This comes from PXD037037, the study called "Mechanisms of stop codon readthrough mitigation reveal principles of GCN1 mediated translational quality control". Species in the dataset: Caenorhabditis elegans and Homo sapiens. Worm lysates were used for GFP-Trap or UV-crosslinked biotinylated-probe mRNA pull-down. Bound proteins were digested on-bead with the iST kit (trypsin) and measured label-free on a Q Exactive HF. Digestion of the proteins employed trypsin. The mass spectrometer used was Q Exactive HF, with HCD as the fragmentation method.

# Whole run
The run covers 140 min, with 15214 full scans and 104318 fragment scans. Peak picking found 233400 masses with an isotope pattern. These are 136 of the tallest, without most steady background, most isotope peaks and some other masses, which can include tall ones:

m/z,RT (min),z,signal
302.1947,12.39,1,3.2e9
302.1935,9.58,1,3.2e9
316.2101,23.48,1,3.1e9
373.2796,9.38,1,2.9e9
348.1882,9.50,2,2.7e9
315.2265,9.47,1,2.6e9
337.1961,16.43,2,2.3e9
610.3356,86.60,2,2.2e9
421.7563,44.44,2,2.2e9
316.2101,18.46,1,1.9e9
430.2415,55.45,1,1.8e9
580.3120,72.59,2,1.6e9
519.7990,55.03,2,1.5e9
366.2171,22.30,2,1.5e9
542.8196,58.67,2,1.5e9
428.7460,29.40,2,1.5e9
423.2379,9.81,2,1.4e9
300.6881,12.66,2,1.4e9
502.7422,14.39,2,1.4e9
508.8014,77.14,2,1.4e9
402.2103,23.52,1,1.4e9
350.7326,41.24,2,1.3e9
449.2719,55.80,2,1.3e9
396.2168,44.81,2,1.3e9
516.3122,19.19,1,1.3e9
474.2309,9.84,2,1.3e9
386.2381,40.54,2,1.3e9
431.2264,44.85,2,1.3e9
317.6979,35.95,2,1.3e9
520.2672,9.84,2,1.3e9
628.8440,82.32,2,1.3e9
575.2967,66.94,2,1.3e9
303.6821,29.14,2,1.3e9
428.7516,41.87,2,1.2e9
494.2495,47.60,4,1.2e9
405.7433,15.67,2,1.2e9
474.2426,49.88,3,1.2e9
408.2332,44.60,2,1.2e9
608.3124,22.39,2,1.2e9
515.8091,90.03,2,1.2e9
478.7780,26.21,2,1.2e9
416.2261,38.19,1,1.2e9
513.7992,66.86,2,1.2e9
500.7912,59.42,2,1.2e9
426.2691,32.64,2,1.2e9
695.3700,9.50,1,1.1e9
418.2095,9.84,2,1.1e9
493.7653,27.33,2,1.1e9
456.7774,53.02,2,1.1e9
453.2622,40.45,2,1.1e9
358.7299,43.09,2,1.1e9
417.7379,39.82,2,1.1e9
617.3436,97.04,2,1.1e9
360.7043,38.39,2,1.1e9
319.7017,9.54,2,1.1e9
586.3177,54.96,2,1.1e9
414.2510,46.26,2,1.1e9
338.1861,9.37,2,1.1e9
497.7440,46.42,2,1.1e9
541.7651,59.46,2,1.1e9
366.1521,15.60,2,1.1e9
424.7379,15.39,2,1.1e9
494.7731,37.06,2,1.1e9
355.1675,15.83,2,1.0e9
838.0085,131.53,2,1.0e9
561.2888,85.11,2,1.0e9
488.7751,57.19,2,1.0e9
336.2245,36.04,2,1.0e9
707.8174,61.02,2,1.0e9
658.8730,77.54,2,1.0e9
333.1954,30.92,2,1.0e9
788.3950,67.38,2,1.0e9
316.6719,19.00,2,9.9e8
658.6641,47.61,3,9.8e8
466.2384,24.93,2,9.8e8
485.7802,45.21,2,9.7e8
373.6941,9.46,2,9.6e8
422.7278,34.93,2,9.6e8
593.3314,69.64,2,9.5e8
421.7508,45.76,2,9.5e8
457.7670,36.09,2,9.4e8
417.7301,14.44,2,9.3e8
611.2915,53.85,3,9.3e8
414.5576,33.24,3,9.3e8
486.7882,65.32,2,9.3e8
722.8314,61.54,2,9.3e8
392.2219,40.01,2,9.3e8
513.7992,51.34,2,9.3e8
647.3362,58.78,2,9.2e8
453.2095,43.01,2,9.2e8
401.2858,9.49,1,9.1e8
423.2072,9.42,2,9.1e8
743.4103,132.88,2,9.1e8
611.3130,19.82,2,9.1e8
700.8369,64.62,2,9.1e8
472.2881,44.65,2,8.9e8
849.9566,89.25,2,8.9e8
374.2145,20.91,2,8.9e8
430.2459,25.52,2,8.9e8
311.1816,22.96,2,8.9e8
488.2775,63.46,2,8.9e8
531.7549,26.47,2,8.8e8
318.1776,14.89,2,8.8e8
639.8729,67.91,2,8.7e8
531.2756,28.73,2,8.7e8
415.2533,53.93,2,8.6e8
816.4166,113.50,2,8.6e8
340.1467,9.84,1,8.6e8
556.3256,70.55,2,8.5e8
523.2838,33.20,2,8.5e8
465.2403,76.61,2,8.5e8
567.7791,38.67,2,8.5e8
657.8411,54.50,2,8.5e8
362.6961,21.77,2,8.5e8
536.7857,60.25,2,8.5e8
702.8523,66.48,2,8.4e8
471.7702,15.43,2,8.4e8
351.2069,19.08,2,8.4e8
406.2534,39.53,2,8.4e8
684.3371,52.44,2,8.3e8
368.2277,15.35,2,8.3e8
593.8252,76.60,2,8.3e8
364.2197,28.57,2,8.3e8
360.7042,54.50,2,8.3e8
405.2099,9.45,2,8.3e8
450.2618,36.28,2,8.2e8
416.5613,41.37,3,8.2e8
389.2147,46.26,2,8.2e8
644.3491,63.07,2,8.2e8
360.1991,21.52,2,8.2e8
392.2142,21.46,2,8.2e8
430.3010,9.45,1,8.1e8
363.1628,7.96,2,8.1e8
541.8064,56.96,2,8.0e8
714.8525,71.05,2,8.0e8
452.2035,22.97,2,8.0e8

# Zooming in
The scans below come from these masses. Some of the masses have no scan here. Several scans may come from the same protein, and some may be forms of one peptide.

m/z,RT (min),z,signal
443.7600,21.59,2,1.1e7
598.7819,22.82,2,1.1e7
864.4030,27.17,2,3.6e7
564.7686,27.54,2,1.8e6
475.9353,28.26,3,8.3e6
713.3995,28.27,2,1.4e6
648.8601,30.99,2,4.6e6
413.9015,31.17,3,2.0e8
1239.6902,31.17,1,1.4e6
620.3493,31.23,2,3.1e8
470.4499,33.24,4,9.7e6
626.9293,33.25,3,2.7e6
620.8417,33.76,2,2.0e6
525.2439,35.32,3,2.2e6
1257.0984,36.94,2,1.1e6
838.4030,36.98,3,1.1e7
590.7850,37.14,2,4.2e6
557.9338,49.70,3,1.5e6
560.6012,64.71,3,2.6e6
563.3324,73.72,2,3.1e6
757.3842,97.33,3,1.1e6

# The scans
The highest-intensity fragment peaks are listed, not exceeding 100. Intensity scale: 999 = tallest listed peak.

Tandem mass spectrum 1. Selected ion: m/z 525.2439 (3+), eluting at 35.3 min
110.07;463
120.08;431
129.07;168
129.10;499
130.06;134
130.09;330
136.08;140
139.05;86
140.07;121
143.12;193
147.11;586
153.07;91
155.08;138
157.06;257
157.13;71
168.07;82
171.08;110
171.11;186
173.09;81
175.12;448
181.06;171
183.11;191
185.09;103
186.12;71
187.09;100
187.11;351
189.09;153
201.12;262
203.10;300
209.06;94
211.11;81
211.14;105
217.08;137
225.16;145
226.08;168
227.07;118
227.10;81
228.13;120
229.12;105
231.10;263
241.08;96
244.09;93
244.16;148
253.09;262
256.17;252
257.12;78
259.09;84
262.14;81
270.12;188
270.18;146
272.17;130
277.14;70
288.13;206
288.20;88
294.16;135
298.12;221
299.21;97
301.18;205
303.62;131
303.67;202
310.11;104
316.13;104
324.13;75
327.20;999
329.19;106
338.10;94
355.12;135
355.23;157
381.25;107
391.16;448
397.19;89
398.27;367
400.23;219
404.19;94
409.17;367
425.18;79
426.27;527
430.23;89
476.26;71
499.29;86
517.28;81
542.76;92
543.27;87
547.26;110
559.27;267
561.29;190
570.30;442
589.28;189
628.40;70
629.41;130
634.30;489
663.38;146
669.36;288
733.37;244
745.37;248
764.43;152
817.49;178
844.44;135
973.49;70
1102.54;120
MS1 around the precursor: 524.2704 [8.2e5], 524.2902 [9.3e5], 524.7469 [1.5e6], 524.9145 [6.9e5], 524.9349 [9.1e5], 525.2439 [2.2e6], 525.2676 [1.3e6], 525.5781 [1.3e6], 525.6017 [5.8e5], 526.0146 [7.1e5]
Rank 1: ENEVEEVK(cm)EEGPK, probability 0.75
Annotated peaks:
147.11	y1
244.16	y2
301.18	y3
430.23	y4
559.27	y5
745.37	y6
844.44	y7
973.49	y8
1102.54	y9
244.09	b2
129.10	y1-H2O
130.09	y1-NH3
542.76	y9-H2O²⁺
226.08	b2-H2O
227.07	b2-NH3
355.12	b3-H2O

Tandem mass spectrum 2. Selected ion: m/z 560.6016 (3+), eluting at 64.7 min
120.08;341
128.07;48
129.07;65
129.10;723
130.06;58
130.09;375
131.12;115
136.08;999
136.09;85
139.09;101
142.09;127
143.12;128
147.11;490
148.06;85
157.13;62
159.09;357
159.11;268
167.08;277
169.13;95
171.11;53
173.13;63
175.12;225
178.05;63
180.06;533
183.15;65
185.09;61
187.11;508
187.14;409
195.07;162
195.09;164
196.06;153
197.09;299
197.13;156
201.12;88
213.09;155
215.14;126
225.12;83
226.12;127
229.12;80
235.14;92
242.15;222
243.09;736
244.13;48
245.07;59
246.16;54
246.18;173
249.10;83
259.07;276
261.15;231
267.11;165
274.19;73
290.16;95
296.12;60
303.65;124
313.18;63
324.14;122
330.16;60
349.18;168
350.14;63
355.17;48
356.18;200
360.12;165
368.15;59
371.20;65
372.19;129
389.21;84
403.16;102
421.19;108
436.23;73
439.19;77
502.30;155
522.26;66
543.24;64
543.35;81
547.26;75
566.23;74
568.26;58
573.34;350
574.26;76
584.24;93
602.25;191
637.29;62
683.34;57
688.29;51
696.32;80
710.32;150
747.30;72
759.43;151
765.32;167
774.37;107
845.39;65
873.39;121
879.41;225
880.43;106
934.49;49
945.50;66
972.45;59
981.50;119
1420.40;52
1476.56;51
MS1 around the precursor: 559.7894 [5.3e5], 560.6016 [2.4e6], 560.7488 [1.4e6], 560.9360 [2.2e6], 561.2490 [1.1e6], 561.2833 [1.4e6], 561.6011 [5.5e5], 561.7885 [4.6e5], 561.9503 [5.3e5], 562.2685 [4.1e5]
Rank 1: EM(ox)TLDEWK(cm)AIQNK, probability 0.75
Annotated peaks:
147.11	y1
261.15	y2
389.21	y3
502.30	y4
573.34	y5
759.43	y6
945.50	y7
710.32	b11²⁺
129.10	y1-H2O
130.09	y1-NH3
244.13	y2-NH3
371.20	y3-H2O
372.19	y3-NH3
213.09	b2-CH4SO
259.07	b2-H2O
360.12	b3-H2O
637.29	b10-H2O²⁺
350.14	a3
313.18	AIQ internal
330.16	TLD internal
159.09	immonium W

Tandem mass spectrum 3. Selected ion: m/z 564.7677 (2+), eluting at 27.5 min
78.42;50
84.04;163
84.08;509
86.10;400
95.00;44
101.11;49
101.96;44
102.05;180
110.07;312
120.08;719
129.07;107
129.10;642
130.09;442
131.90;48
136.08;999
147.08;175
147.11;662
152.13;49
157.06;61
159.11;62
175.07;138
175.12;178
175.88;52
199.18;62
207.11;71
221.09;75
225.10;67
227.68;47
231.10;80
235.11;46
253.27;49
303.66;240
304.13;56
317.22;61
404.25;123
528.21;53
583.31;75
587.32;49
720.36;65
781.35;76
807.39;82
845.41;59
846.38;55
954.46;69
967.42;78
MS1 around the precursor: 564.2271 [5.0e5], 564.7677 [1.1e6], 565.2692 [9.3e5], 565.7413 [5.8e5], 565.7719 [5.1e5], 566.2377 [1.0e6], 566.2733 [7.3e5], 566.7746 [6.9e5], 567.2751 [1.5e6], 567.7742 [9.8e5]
Rank 1: SSFSH(ox)YSGLK, probability 0.40
Annotated peaks:
147.11	y1
317.22	y3
404.25	y4
720.36	y6
807.39	y7
954.46	y8
175.07	b2
129.10	y1-H2O
130.09	y1-NH3
157.06	b2-H2O
304.13	b3-H2O
147.08	a2
207.11	SF-CO internal
235.11	SF internal
84.08	immonium K-NH3
86.10	immonium L/I
101.11	immonium K
110.07	immonium H
120.08	immonium F
136.08	immonium Y

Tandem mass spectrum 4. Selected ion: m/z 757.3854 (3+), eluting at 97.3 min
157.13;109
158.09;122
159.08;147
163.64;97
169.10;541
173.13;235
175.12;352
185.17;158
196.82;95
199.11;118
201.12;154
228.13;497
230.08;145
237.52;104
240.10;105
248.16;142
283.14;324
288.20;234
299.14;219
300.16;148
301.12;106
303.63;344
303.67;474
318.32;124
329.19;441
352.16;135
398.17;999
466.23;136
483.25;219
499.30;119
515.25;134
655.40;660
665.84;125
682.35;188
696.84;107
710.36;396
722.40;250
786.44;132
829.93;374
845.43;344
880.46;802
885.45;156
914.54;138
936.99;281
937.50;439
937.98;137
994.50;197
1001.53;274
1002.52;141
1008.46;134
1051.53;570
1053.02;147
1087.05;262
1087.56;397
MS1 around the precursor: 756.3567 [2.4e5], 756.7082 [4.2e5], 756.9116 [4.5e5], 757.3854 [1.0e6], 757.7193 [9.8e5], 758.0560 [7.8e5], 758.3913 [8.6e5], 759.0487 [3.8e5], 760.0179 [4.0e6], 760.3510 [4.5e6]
Rank 1: PANDITSQLEINFGDLGRPGR, probability 0.99
Annotated peaks:
175.12	y1
329.19	y3
655.40	y6
665.84	y12²⁺
722.40	y13²⁺
829.93	y15²⁺
880.46	y16²⁺
936.99	y17²⁺
994.50	y18²⁺
1051.53	y19²⁺
1087.05	y20²⁺
169.10	b2
283.14	b3
398.17	b4
158.09	y1-NH3
228.13	IN internal
230.08	ND internal
937.50	y17²⁺ iso1
1087.56	y20²⁺ iso1

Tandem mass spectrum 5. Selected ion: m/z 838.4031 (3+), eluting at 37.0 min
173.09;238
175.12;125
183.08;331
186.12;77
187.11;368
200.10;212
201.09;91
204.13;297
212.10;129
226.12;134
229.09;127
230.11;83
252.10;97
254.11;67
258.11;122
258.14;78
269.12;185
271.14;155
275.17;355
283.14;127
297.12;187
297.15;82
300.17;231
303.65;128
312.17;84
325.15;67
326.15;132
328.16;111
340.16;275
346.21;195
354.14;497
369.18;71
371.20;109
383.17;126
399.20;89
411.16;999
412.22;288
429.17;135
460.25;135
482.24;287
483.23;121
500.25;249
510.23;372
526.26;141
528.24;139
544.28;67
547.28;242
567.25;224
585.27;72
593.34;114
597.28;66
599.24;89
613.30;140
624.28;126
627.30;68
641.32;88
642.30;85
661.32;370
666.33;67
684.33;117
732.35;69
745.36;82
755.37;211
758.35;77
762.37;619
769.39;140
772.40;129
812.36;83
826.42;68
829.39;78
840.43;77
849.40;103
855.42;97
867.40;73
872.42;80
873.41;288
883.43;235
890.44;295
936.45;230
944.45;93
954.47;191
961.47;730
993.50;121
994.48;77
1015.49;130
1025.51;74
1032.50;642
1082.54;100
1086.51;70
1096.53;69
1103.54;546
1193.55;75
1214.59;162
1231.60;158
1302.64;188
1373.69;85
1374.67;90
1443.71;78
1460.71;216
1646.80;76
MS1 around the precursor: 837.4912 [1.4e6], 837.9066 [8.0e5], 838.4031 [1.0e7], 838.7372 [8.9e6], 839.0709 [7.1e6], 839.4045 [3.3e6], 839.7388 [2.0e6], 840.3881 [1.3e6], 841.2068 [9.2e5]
Rank 1: EAGGGGVGGPGAK(cm)SAAQAAAQTNSNAAGK, probability 0.75
Annotated peaks:
204.13	y2
275.17	y3
346.21	y4
460.25	y5
547.28	y6
661.32	y7
762.37	y8
890.44	y9
961.47	y10
1032.50	y11
1103.54	y12
1231.60	y13
1302.64	y14
1373.69	y15
1460.71	y16
1646.80	y17
936.45	y20²⁺
201.09	b2
258.11	b3
429.17	b6
528.24	b7
585.27	b8
867.40	b12
186.12	y2-H2O
187.11	y2-NH3
258.14	y3-NH3
872.42	y9-H2O
873.41	y9-NH3
1015.49	y11-NH3
1086.51	y12-NH3
183.08	b2-H2O
297.12	b4-H2O
354.14	b5-H2O
411.16	b6-H2O
510.23	b7-H2O
567.25	b8-H2O
624.28	b9-H2O
1193.55	b15-H2O
597.28	b15-H2O²⁺
732.35	b18-H2O²⁺
173.09	a2
230.11	a3
500.25	a7
200.10	AQ internal
212.10	GGP internal
226.12	PGA internal
229.09	GGGG internal
269.12	GGPG internal
271.14	AAQ internal
283.14	GPGA internal
412.22	PGAK(cm) internal

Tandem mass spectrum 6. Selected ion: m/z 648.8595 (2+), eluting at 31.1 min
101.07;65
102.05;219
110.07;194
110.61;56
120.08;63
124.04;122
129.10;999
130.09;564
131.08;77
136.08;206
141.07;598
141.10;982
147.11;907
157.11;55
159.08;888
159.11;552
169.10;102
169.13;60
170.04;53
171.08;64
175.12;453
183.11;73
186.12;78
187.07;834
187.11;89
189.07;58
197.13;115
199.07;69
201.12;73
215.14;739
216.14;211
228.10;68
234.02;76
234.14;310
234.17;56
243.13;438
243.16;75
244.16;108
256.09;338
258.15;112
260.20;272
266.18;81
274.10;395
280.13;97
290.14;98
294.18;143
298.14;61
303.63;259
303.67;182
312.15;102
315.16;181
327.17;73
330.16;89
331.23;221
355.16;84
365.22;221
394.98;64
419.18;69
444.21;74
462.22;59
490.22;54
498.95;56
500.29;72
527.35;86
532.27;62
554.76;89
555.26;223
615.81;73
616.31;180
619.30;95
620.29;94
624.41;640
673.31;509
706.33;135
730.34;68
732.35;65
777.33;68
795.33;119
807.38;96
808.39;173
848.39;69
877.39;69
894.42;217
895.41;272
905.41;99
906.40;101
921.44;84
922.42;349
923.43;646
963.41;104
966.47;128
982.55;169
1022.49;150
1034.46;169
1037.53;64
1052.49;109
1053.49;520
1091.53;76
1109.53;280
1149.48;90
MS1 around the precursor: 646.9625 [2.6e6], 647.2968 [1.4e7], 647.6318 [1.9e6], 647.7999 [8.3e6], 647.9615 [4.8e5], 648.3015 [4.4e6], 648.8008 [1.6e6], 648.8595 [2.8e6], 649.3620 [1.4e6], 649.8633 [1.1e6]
Rank 1: K(cam)EETQPPVALK, probability 0.75
Annotated peaks:
147.11	y1
260.20	y2
331.23	y3
527.35	y5
624.41	y6
982.55	y9
315.16	b2
444.21	b3
673.31	b5
129.10	y1-H2O
130.09	y1-NH3
298.14	b2-NH3
101.07	immonium Q
102.05	immonium E

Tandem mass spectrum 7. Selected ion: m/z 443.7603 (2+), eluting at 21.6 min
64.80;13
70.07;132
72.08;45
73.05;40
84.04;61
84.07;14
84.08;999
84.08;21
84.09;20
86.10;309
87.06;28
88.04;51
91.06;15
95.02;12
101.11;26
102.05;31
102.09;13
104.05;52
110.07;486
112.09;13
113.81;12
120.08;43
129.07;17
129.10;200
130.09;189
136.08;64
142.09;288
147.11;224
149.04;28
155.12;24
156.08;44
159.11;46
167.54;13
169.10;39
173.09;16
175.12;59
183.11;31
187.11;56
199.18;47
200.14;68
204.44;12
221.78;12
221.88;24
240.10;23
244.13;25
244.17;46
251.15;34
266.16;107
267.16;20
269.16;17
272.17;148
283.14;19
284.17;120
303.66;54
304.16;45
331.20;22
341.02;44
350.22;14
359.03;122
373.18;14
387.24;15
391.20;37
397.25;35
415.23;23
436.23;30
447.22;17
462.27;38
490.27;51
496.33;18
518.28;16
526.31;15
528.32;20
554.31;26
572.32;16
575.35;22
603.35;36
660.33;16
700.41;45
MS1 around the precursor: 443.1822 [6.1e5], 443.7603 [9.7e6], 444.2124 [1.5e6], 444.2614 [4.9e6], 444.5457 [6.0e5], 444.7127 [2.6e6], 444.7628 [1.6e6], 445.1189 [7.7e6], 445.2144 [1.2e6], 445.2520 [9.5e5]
Rank 1: K(cm)GFVLHK, probability 0.75
Annotated peaks:
147.11	y1
284.17	y2
397.25	y3
496.33	y4
700.41	y6
244.13	b2
391.20	b3
490.27	b4
603.35	b5
129.10	y1-H2O
130.09	y1-NH3
266.16	y2-H2O
373.18	b3-H2O
159.11	a1
462.27	a4
575.35	a5
304.16	GFV internal
350.22	VLH internal
72.08	immonium V
84.08	immonium K-NH3
86.10	immonium L/I
101.11	immonium K
110.07	immonium H
120.08	immonium F

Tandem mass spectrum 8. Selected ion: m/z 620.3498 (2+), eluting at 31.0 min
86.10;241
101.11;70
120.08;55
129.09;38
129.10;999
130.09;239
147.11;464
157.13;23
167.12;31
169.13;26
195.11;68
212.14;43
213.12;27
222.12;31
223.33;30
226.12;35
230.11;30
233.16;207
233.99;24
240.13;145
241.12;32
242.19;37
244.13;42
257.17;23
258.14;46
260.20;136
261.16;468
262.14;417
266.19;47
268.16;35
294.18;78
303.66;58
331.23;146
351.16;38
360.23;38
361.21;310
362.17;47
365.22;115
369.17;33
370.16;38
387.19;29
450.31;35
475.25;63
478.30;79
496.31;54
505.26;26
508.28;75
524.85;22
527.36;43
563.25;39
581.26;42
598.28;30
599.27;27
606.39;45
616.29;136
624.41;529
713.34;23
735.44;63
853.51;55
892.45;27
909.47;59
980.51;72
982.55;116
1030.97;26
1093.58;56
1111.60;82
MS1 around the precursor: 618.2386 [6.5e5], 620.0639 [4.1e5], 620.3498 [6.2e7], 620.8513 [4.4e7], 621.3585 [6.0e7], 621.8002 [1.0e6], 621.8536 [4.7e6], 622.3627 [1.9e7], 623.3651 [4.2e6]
Rank 1: KEETQPPVALK, probability 0.99
Annotated peaks:
147.11	y1
260.20	y2
331.23	y3
527.36	y5
624.41	y6
853.51	y8
982.55	y9
1111.60	y10
258.14	b2
387.19	b3
616.29	b5
713.34	b6
909.47	b8
980.51	b9
1093.58	b10
129.10	y1-H2O
130.09	y1-NH3
242.19	y2-H2O
735.44	y7-NH3
240.13	b2-H2O
241.12	b2-NH3
369.17	b3-H2O
370.16	b3-NH3
598.28	b5-H2O
599.27	b5-NH3
892.45	b8-NH3
101.11	a1
167.12	PP-CO internal
195.11	PP internal
226.12	QP internal
230.11	TQ internal
268.16	PVA internal
294.18	PPV internal
365.22	PPVA internal
478.30	PPVAL internal
86.10	immonium L/I

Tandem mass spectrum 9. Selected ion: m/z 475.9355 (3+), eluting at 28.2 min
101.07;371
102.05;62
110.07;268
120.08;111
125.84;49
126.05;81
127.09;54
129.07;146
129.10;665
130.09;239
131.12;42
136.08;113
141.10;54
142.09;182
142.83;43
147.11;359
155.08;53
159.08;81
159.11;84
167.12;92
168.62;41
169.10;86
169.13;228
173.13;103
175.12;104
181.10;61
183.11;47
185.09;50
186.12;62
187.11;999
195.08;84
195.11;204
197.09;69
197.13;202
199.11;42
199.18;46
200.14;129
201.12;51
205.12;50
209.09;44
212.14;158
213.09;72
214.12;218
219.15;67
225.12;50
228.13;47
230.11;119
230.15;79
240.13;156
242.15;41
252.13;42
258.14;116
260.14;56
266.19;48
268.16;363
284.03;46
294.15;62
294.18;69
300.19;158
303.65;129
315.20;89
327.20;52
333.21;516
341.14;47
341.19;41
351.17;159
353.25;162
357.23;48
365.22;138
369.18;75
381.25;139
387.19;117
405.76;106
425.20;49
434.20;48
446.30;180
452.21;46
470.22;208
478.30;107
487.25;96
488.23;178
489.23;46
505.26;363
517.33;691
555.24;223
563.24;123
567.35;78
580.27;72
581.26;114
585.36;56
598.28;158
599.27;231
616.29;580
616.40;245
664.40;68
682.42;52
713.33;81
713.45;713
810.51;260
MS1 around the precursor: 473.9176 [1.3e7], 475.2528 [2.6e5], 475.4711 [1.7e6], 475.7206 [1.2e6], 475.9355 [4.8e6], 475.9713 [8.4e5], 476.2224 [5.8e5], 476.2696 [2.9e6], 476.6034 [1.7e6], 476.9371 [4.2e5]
Compared with scan 8, the neutral mass is about 186.10 Da heavier. The peaks in common include scan 8's b2, b3, b5 and y1. Shifted by that mass: that scan's y2 to 446.30 (y3 here), y3 to 517.33 (y4 here), y5 to 713.45 (y6 here), y6 to 810.51 (y7 here).
Rank 1: KEETQPPVALK(cm)K, probability 0.75
Annotated peaks:
147.11	y1
333.21	y2
446.30	y3
517.33	y4
616.40	y5
713.45	y6
357.23	y6²⁺
810.51	y7
405.76	y7²⁺
258.14	b2
387.19	b3
488.23	b4
616.29	b5
129.10	y1-H2O
130.09	y1-NH3
315.20	y2-H2O
300.19	y5-NH3²⁺
240.13	b2-H2O
369.18	b3-H2O
185.09	b3-H2O²⁺
470.22	b4-H2O
598.28	b5-H2O
599.27	b5-NH3
230.15	a2
268.16	PVA internal
294.18	PPV internal
365.22	PPVA internal
381.25	PVAL internal
478.30	PPVAL internal
567.35	PVALK(cm) internal
664.40	PPVALK(cm) internal
101.07	immonium Q
102.05	immonium E

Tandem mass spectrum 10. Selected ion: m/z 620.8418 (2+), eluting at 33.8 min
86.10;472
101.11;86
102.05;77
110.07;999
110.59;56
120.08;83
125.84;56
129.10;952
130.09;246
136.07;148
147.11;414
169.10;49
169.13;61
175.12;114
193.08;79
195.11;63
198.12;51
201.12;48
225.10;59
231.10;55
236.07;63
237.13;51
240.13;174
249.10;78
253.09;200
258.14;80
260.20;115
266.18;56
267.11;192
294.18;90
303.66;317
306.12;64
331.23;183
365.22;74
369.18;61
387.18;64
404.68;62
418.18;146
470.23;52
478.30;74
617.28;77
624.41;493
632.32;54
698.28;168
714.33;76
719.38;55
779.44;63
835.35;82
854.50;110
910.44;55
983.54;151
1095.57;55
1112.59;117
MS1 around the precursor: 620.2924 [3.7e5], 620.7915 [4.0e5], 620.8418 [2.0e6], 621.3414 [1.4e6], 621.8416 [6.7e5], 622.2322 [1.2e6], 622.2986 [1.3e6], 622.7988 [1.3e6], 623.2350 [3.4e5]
Compared with scan 8, this peptide measures about 0.98 Da heavier. The peaks in common include that scan's b2, b3, y1, y2, y3 and y6. Shifted by that mass: scan 8's b5 to 617.28, b6 to 714.33, b8 to 910.44, y8 to 854.50, y9 to 983.54.
Rank 1: KEETQ(deam)PPVALK, probability 0.98
Annotated peaks:
147.11	y1
260.20	y2
331.23	y3
624.41	y6
854.50	y8
983.54	y9
1112.59	y10
258.14	b2
387.18	b3
617.28	b5
714.33	b6
910.44	b8
129.10	y1-H2O
130.09	y1-NH3
1095.57	y10-NH3
240.13	b2-H2O
369.18	b3-H2O
470.23	b4-H2O
101.11	a1
294.18	PPV internal
365.22	PPVA internal
478.30	PPVAL internal
86.10	immonium L/I
102.05	immonium E

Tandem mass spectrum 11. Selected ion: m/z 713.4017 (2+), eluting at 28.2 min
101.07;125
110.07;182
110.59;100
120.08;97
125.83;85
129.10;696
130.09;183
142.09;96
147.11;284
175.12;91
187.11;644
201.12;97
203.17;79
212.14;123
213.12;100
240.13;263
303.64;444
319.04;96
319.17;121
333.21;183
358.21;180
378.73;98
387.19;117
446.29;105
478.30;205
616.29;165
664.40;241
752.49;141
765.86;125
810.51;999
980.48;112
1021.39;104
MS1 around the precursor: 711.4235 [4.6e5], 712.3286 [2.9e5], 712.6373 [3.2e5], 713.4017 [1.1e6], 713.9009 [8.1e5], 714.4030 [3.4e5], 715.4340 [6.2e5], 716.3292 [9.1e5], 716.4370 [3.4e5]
Rank 1: KEETQPPVALK(cm)K, probability 0.40
Annotated peaks:
147.11	y1
333.21	y2
446.29	y3
810.51	y7
387.19	b3
616.29	b5
980.48	b9
129.10	y1-H2O
130.09	y1-NH3
240.13	b2-H2O
478.30	PPVAL internal
664.40	PPVALK(cm) internal
101.07	immonium Q

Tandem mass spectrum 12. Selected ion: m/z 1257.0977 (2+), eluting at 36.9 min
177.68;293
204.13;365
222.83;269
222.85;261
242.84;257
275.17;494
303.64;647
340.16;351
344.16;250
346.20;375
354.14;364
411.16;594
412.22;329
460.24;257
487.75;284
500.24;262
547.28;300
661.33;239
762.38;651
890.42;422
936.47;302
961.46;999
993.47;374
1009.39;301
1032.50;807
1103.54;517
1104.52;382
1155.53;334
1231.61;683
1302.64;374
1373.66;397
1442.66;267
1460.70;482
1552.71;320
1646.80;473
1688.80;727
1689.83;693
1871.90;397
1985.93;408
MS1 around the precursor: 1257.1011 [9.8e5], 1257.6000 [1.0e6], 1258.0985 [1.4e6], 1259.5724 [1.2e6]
Rank 1: EAGGGGVGGPGAK(cm)SAAQAAAQTNSNAAGK, probability 0.75
Annotated peaks:
204.13	y2
275.17	y3
346.20	y4
460.24	y5
547.28	y6
661.33	y7
762.38	y8
890.42	y9
961.46	y10
1032.50	y11
1103.54	y12
1231.61	y13
1302.64	y14
1373.66	y15
1460.70	y16
1646.80	y17
1871.90	y20
936.47	y20²⁺
1985.93	y22
993.47	y22²⁺
1552.71	b19
1155.53	b27²⁺
1442.66	y16-H2O
354.14	b5-H2O
411.16	b6-H2O
412.22	PGAK(cm) internal

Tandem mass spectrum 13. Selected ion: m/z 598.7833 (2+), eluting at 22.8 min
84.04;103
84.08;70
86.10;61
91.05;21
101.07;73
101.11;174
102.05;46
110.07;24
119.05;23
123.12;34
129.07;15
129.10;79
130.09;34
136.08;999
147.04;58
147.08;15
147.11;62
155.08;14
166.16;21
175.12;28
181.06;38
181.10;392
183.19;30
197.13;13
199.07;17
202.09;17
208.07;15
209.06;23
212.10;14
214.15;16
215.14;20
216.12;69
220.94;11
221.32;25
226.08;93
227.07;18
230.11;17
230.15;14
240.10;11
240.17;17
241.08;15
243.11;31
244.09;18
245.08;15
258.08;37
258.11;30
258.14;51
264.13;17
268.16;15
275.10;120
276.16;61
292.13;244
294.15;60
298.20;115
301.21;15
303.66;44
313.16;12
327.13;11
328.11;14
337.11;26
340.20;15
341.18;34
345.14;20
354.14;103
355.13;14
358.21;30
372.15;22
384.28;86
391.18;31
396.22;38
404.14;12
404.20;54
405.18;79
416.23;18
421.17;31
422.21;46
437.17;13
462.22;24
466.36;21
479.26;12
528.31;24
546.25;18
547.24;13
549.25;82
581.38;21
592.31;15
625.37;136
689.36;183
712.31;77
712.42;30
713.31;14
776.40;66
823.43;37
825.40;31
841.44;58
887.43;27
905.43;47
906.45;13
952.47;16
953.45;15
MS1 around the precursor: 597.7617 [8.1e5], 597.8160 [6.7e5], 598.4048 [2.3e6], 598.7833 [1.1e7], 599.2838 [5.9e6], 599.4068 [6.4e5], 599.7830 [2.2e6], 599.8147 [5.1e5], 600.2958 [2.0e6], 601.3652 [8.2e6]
Rank 1: YQESPGIQM(ox)K, probability 0.99
Annotated peaks:
147.11	y1
294.15	y2
422.21	y3
592.31	y5
689.36	y6
776.40	y7
905.43	y8
292.13	b2
421.17	b3
129.10	y1-H2O
130.09	y1-NH3
230.15	y2-CH4SO
358.21	y3-CH4SO
404.20	y3-H2O
405.18	y3-NH3
528.31	y5-CH4SO
625.37	y6-CH4SO
841.44	y8-CH4SO
887.43	y8-H2O
275.10	b2-NH3
404.14	b3-NH3
264.13	a2
268.16	PGI internal
327.13	QES-H2O internal
345.14	QES internal
396.22	PGIQ internal
84.04	immonium E-H2O
84.08	immonium K-NH3
86.10	immonium L/I
101.07	immonium Q
101.11	immonium K
102.05	immonium E
136.08	immonium Y
Apparently also in the isolation window: ENQIYSADEK, 2+, precursor 598.77. Ions: b2 244.09, y2 276.16, b3 372.15, y3 391.18, y4 462.22, y5 549.25, y6 712.31, y7 825.40, y8 953.45

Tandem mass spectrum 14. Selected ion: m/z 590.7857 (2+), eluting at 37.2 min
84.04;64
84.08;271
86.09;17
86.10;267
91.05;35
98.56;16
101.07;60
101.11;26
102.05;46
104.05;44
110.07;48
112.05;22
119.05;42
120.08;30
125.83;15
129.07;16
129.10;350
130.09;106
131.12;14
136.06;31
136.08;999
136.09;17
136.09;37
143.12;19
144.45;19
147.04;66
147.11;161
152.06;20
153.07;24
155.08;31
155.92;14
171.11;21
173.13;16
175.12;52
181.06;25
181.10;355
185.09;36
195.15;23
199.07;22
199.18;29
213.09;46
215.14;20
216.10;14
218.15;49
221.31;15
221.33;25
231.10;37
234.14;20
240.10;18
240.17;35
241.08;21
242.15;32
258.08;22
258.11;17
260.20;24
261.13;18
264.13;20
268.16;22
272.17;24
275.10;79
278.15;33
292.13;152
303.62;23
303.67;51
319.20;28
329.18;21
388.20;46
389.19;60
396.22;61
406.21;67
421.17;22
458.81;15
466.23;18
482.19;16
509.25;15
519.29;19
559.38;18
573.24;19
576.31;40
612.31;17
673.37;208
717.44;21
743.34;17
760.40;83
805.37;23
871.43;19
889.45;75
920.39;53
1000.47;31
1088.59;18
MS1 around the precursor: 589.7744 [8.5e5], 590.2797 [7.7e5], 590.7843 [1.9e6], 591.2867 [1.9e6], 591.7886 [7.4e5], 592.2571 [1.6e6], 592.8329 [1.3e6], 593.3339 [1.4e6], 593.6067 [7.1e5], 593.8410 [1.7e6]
Relative to scan 13, the neutral mass is about 16.00 Da lighter. The peaks in common include that scan's b2, b3 and y1. Moved by the same mass: scan 13's y2 to 278.15, y3 to 406.21, y5 to 576.31, y6 to 673.37, y7 to 760.40.
Rank 1: YQESPGIQMK, probability 0.99
Annotated peaks:
147.11	y1
278.15	y2
406.21	y3
519.29	y4
576.31	y5
673.37	y6
760.40	y7
889.45	y8
292.13	b2
421.17	b3
129.10	y1-H2O
130.09	y1-NH3
261.13	y2-NH3
388.20	y3-H2O
389.19	y3-NH3
871.43	y8-H2O
1000.47	y9-NH3
275.10	b2-NH3
264.13	a2
143.12	GI-CO internal
155.08	PG internal
171.11	GI internal
185.09	SP internal
240.10	QE-H2O internal
242.15	IQ internal
258.11	QE internal
268.16	PGI internal
396.22	PGIQ internal
84.04	immonium E-H2O
84.08	immonium K-NH3
86.10	immonium L/I
101.07	immonium Q
101.11	immonium K
102.05	immonium E
104.05	immonium M
136.08	immonium Y

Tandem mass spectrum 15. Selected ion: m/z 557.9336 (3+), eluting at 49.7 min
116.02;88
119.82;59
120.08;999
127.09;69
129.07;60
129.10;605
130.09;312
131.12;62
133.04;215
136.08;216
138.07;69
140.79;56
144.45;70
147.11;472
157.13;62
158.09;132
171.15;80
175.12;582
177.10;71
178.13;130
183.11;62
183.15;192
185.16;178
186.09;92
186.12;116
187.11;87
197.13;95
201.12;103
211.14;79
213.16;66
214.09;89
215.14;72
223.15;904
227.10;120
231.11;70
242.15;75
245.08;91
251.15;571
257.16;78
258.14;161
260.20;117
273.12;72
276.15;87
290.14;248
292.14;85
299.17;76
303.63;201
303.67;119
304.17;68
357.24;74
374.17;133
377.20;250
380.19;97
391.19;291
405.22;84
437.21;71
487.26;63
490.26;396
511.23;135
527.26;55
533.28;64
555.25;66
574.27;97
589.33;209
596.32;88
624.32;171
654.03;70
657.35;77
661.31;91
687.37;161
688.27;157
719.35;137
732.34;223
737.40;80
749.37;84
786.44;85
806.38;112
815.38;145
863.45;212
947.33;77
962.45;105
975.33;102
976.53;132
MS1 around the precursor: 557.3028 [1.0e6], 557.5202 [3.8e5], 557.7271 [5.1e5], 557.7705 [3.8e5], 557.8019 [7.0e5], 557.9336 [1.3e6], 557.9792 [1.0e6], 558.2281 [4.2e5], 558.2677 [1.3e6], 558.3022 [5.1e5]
Rank 1: PGHLQEGFGC(cam)VVTN(deam)R, probability 0.99
Annotated peaks:
175.12	y1
290.14	y2
391.19	y3
490.26	y4
589.33	y5
749.37	y6
806.38	y7
292.14	b3
405.22	b4
533.28	b5
719.35	b7
158.09	y1-NH3
273.12	y2-NH3
374.17	y3-NH3
732.34	y6-NH3
127.09	a2
120.08	immonium F
133.04	immonium C(cam)

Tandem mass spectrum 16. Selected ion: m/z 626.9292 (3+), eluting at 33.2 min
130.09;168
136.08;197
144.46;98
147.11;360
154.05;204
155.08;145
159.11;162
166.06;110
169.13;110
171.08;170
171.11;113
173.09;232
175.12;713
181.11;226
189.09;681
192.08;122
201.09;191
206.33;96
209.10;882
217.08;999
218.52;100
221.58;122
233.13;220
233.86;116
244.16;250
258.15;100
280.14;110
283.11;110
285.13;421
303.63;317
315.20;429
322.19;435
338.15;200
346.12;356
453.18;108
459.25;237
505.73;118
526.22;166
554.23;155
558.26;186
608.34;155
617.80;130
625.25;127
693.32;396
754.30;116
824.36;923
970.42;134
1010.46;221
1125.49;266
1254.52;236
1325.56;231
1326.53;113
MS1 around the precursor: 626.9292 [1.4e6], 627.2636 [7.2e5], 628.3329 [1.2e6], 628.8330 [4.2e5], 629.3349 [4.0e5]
Rank 1: SEEAHAEDSVMD(-h2o)HHFR, probability 0.90
Annotated peaks:
175.12	y1
322.19	y2
459.25	y3
693.32	y5
824.36	y6
1010.46	y8
505.73	y8²⁺
1125.49	y9
1254.52	y10
1325.56	y11
217.08	b2
346.12	b3
625.25	b6
754.30	b7
189.09	a2
173.09	EA-CO internal
181.11	AH-CO internal
201.09	EA internal
209.10	AH internal
285.13	HF internal
338.15	EAH internal

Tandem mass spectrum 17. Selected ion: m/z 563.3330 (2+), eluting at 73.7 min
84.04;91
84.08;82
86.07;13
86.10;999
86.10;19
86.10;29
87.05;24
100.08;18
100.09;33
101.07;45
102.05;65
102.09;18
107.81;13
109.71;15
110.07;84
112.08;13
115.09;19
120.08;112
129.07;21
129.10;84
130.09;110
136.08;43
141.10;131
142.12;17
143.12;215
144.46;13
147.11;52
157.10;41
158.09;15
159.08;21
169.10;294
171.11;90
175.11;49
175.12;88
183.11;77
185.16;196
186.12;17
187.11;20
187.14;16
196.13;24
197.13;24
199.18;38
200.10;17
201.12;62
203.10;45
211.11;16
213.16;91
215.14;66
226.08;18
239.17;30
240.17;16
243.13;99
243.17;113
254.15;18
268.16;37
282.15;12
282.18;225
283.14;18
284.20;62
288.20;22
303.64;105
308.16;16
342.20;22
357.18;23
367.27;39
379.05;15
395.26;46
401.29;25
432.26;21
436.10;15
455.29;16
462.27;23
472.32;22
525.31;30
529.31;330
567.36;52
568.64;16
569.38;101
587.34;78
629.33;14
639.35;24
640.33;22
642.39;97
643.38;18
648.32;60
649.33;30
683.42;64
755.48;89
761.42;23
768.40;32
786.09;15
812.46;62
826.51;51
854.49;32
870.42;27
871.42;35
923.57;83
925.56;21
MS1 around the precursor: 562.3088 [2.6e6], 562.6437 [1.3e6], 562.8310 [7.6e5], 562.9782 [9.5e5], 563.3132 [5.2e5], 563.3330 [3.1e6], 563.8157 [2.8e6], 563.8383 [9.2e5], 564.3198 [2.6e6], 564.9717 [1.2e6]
Rank 1: TTPALLPLSGR, probability 0.99
Annotated peaks:
175.12	y1
432.26	y4
529.31	y5
642.39	y6
755.48	y7
826.51	y8
923.57	y9
203.10	b2
158.09	y1-NH3
282.15	b3-H2O
175.11	a2
282.18	PAL internal
395.26	PALL internal
86.10	immonium L/I

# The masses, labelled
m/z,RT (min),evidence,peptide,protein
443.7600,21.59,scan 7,K(cm)GFVLHK (uncertain),"SERBP1, if the peptide is right"
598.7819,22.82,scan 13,YQESPGIQM(ox)K,DDX20
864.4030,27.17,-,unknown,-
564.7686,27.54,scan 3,SSFSH(ox)YSGLK (only a guess),"SERBP1, if the peptide is right"
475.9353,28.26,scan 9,KEETQPPVALK(cm)K (uncertain),"SERBP1, if the peptide is right"
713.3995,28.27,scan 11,KEETQPPVALK(cm)K (only a guess),"SERBP1, if the peptide is right"
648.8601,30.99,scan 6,K(cam)EETQPPVALK (uncertain),"SERBP1, if the peptide is right"
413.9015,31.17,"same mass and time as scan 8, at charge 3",KEETQPPVALK,SERBP1
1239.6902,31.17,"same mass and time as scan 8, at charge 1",KEETQPPVALK,SERBP1
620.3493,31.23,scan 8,KEETQPPVALK,SERBP1
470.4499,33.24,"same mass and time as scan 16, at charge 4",SEEAHAEDSVMD(-h2o)HHFR,SERBP1
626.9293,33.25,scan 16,SEEAHAEDSVMD(-h2o)HHFR,SERBP1
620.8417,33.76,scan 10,KEETQ(deam)PPVALK,SERBP1
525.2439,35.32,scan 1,ENEVEEVK(cm)EEGPK (uncertain),"SERBP1, if the peptide is right"
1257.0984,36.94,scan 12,EAGGGGVGGPGAK(cm)SAAQAAAQTNSNAAGK (uncertain),"SERBP1, if the peptide is right"
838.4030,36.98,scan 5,EAGGGGVGGPGAK(cm)SAAQAAAQTNSNAAGK (uncertain),"SERBP1, if the peptide is right"
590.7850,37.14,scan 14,YQESPGIQMK,DDX20
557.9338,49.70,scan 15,PGHLQEGFGC(cam)VVTN(deam)R,SERBP1
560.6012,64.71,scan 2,EM(ox)TLDEWK(cm)AIQNK (uncertain),"SERBP1, if the peptide is right"
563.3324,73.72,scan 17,TTPALLPLSGR,MAN1A2
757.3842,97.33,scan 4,PANDITSQLEINFGDLGRPGR,SERBP1

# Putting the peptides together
- Scans 4, 8, 10, 15 and 16: 4 peptides of SERPINE1 mRNA-binding protein 1 (SERBP1, Q8NC51, Homo sapiens). These scans cover residues 2-16, 92-102, 330-345 and 347-367 of its 408 residues. Scans 1, 2, 3, 5, 6, 7, 9, 11 and 12 may belong here too.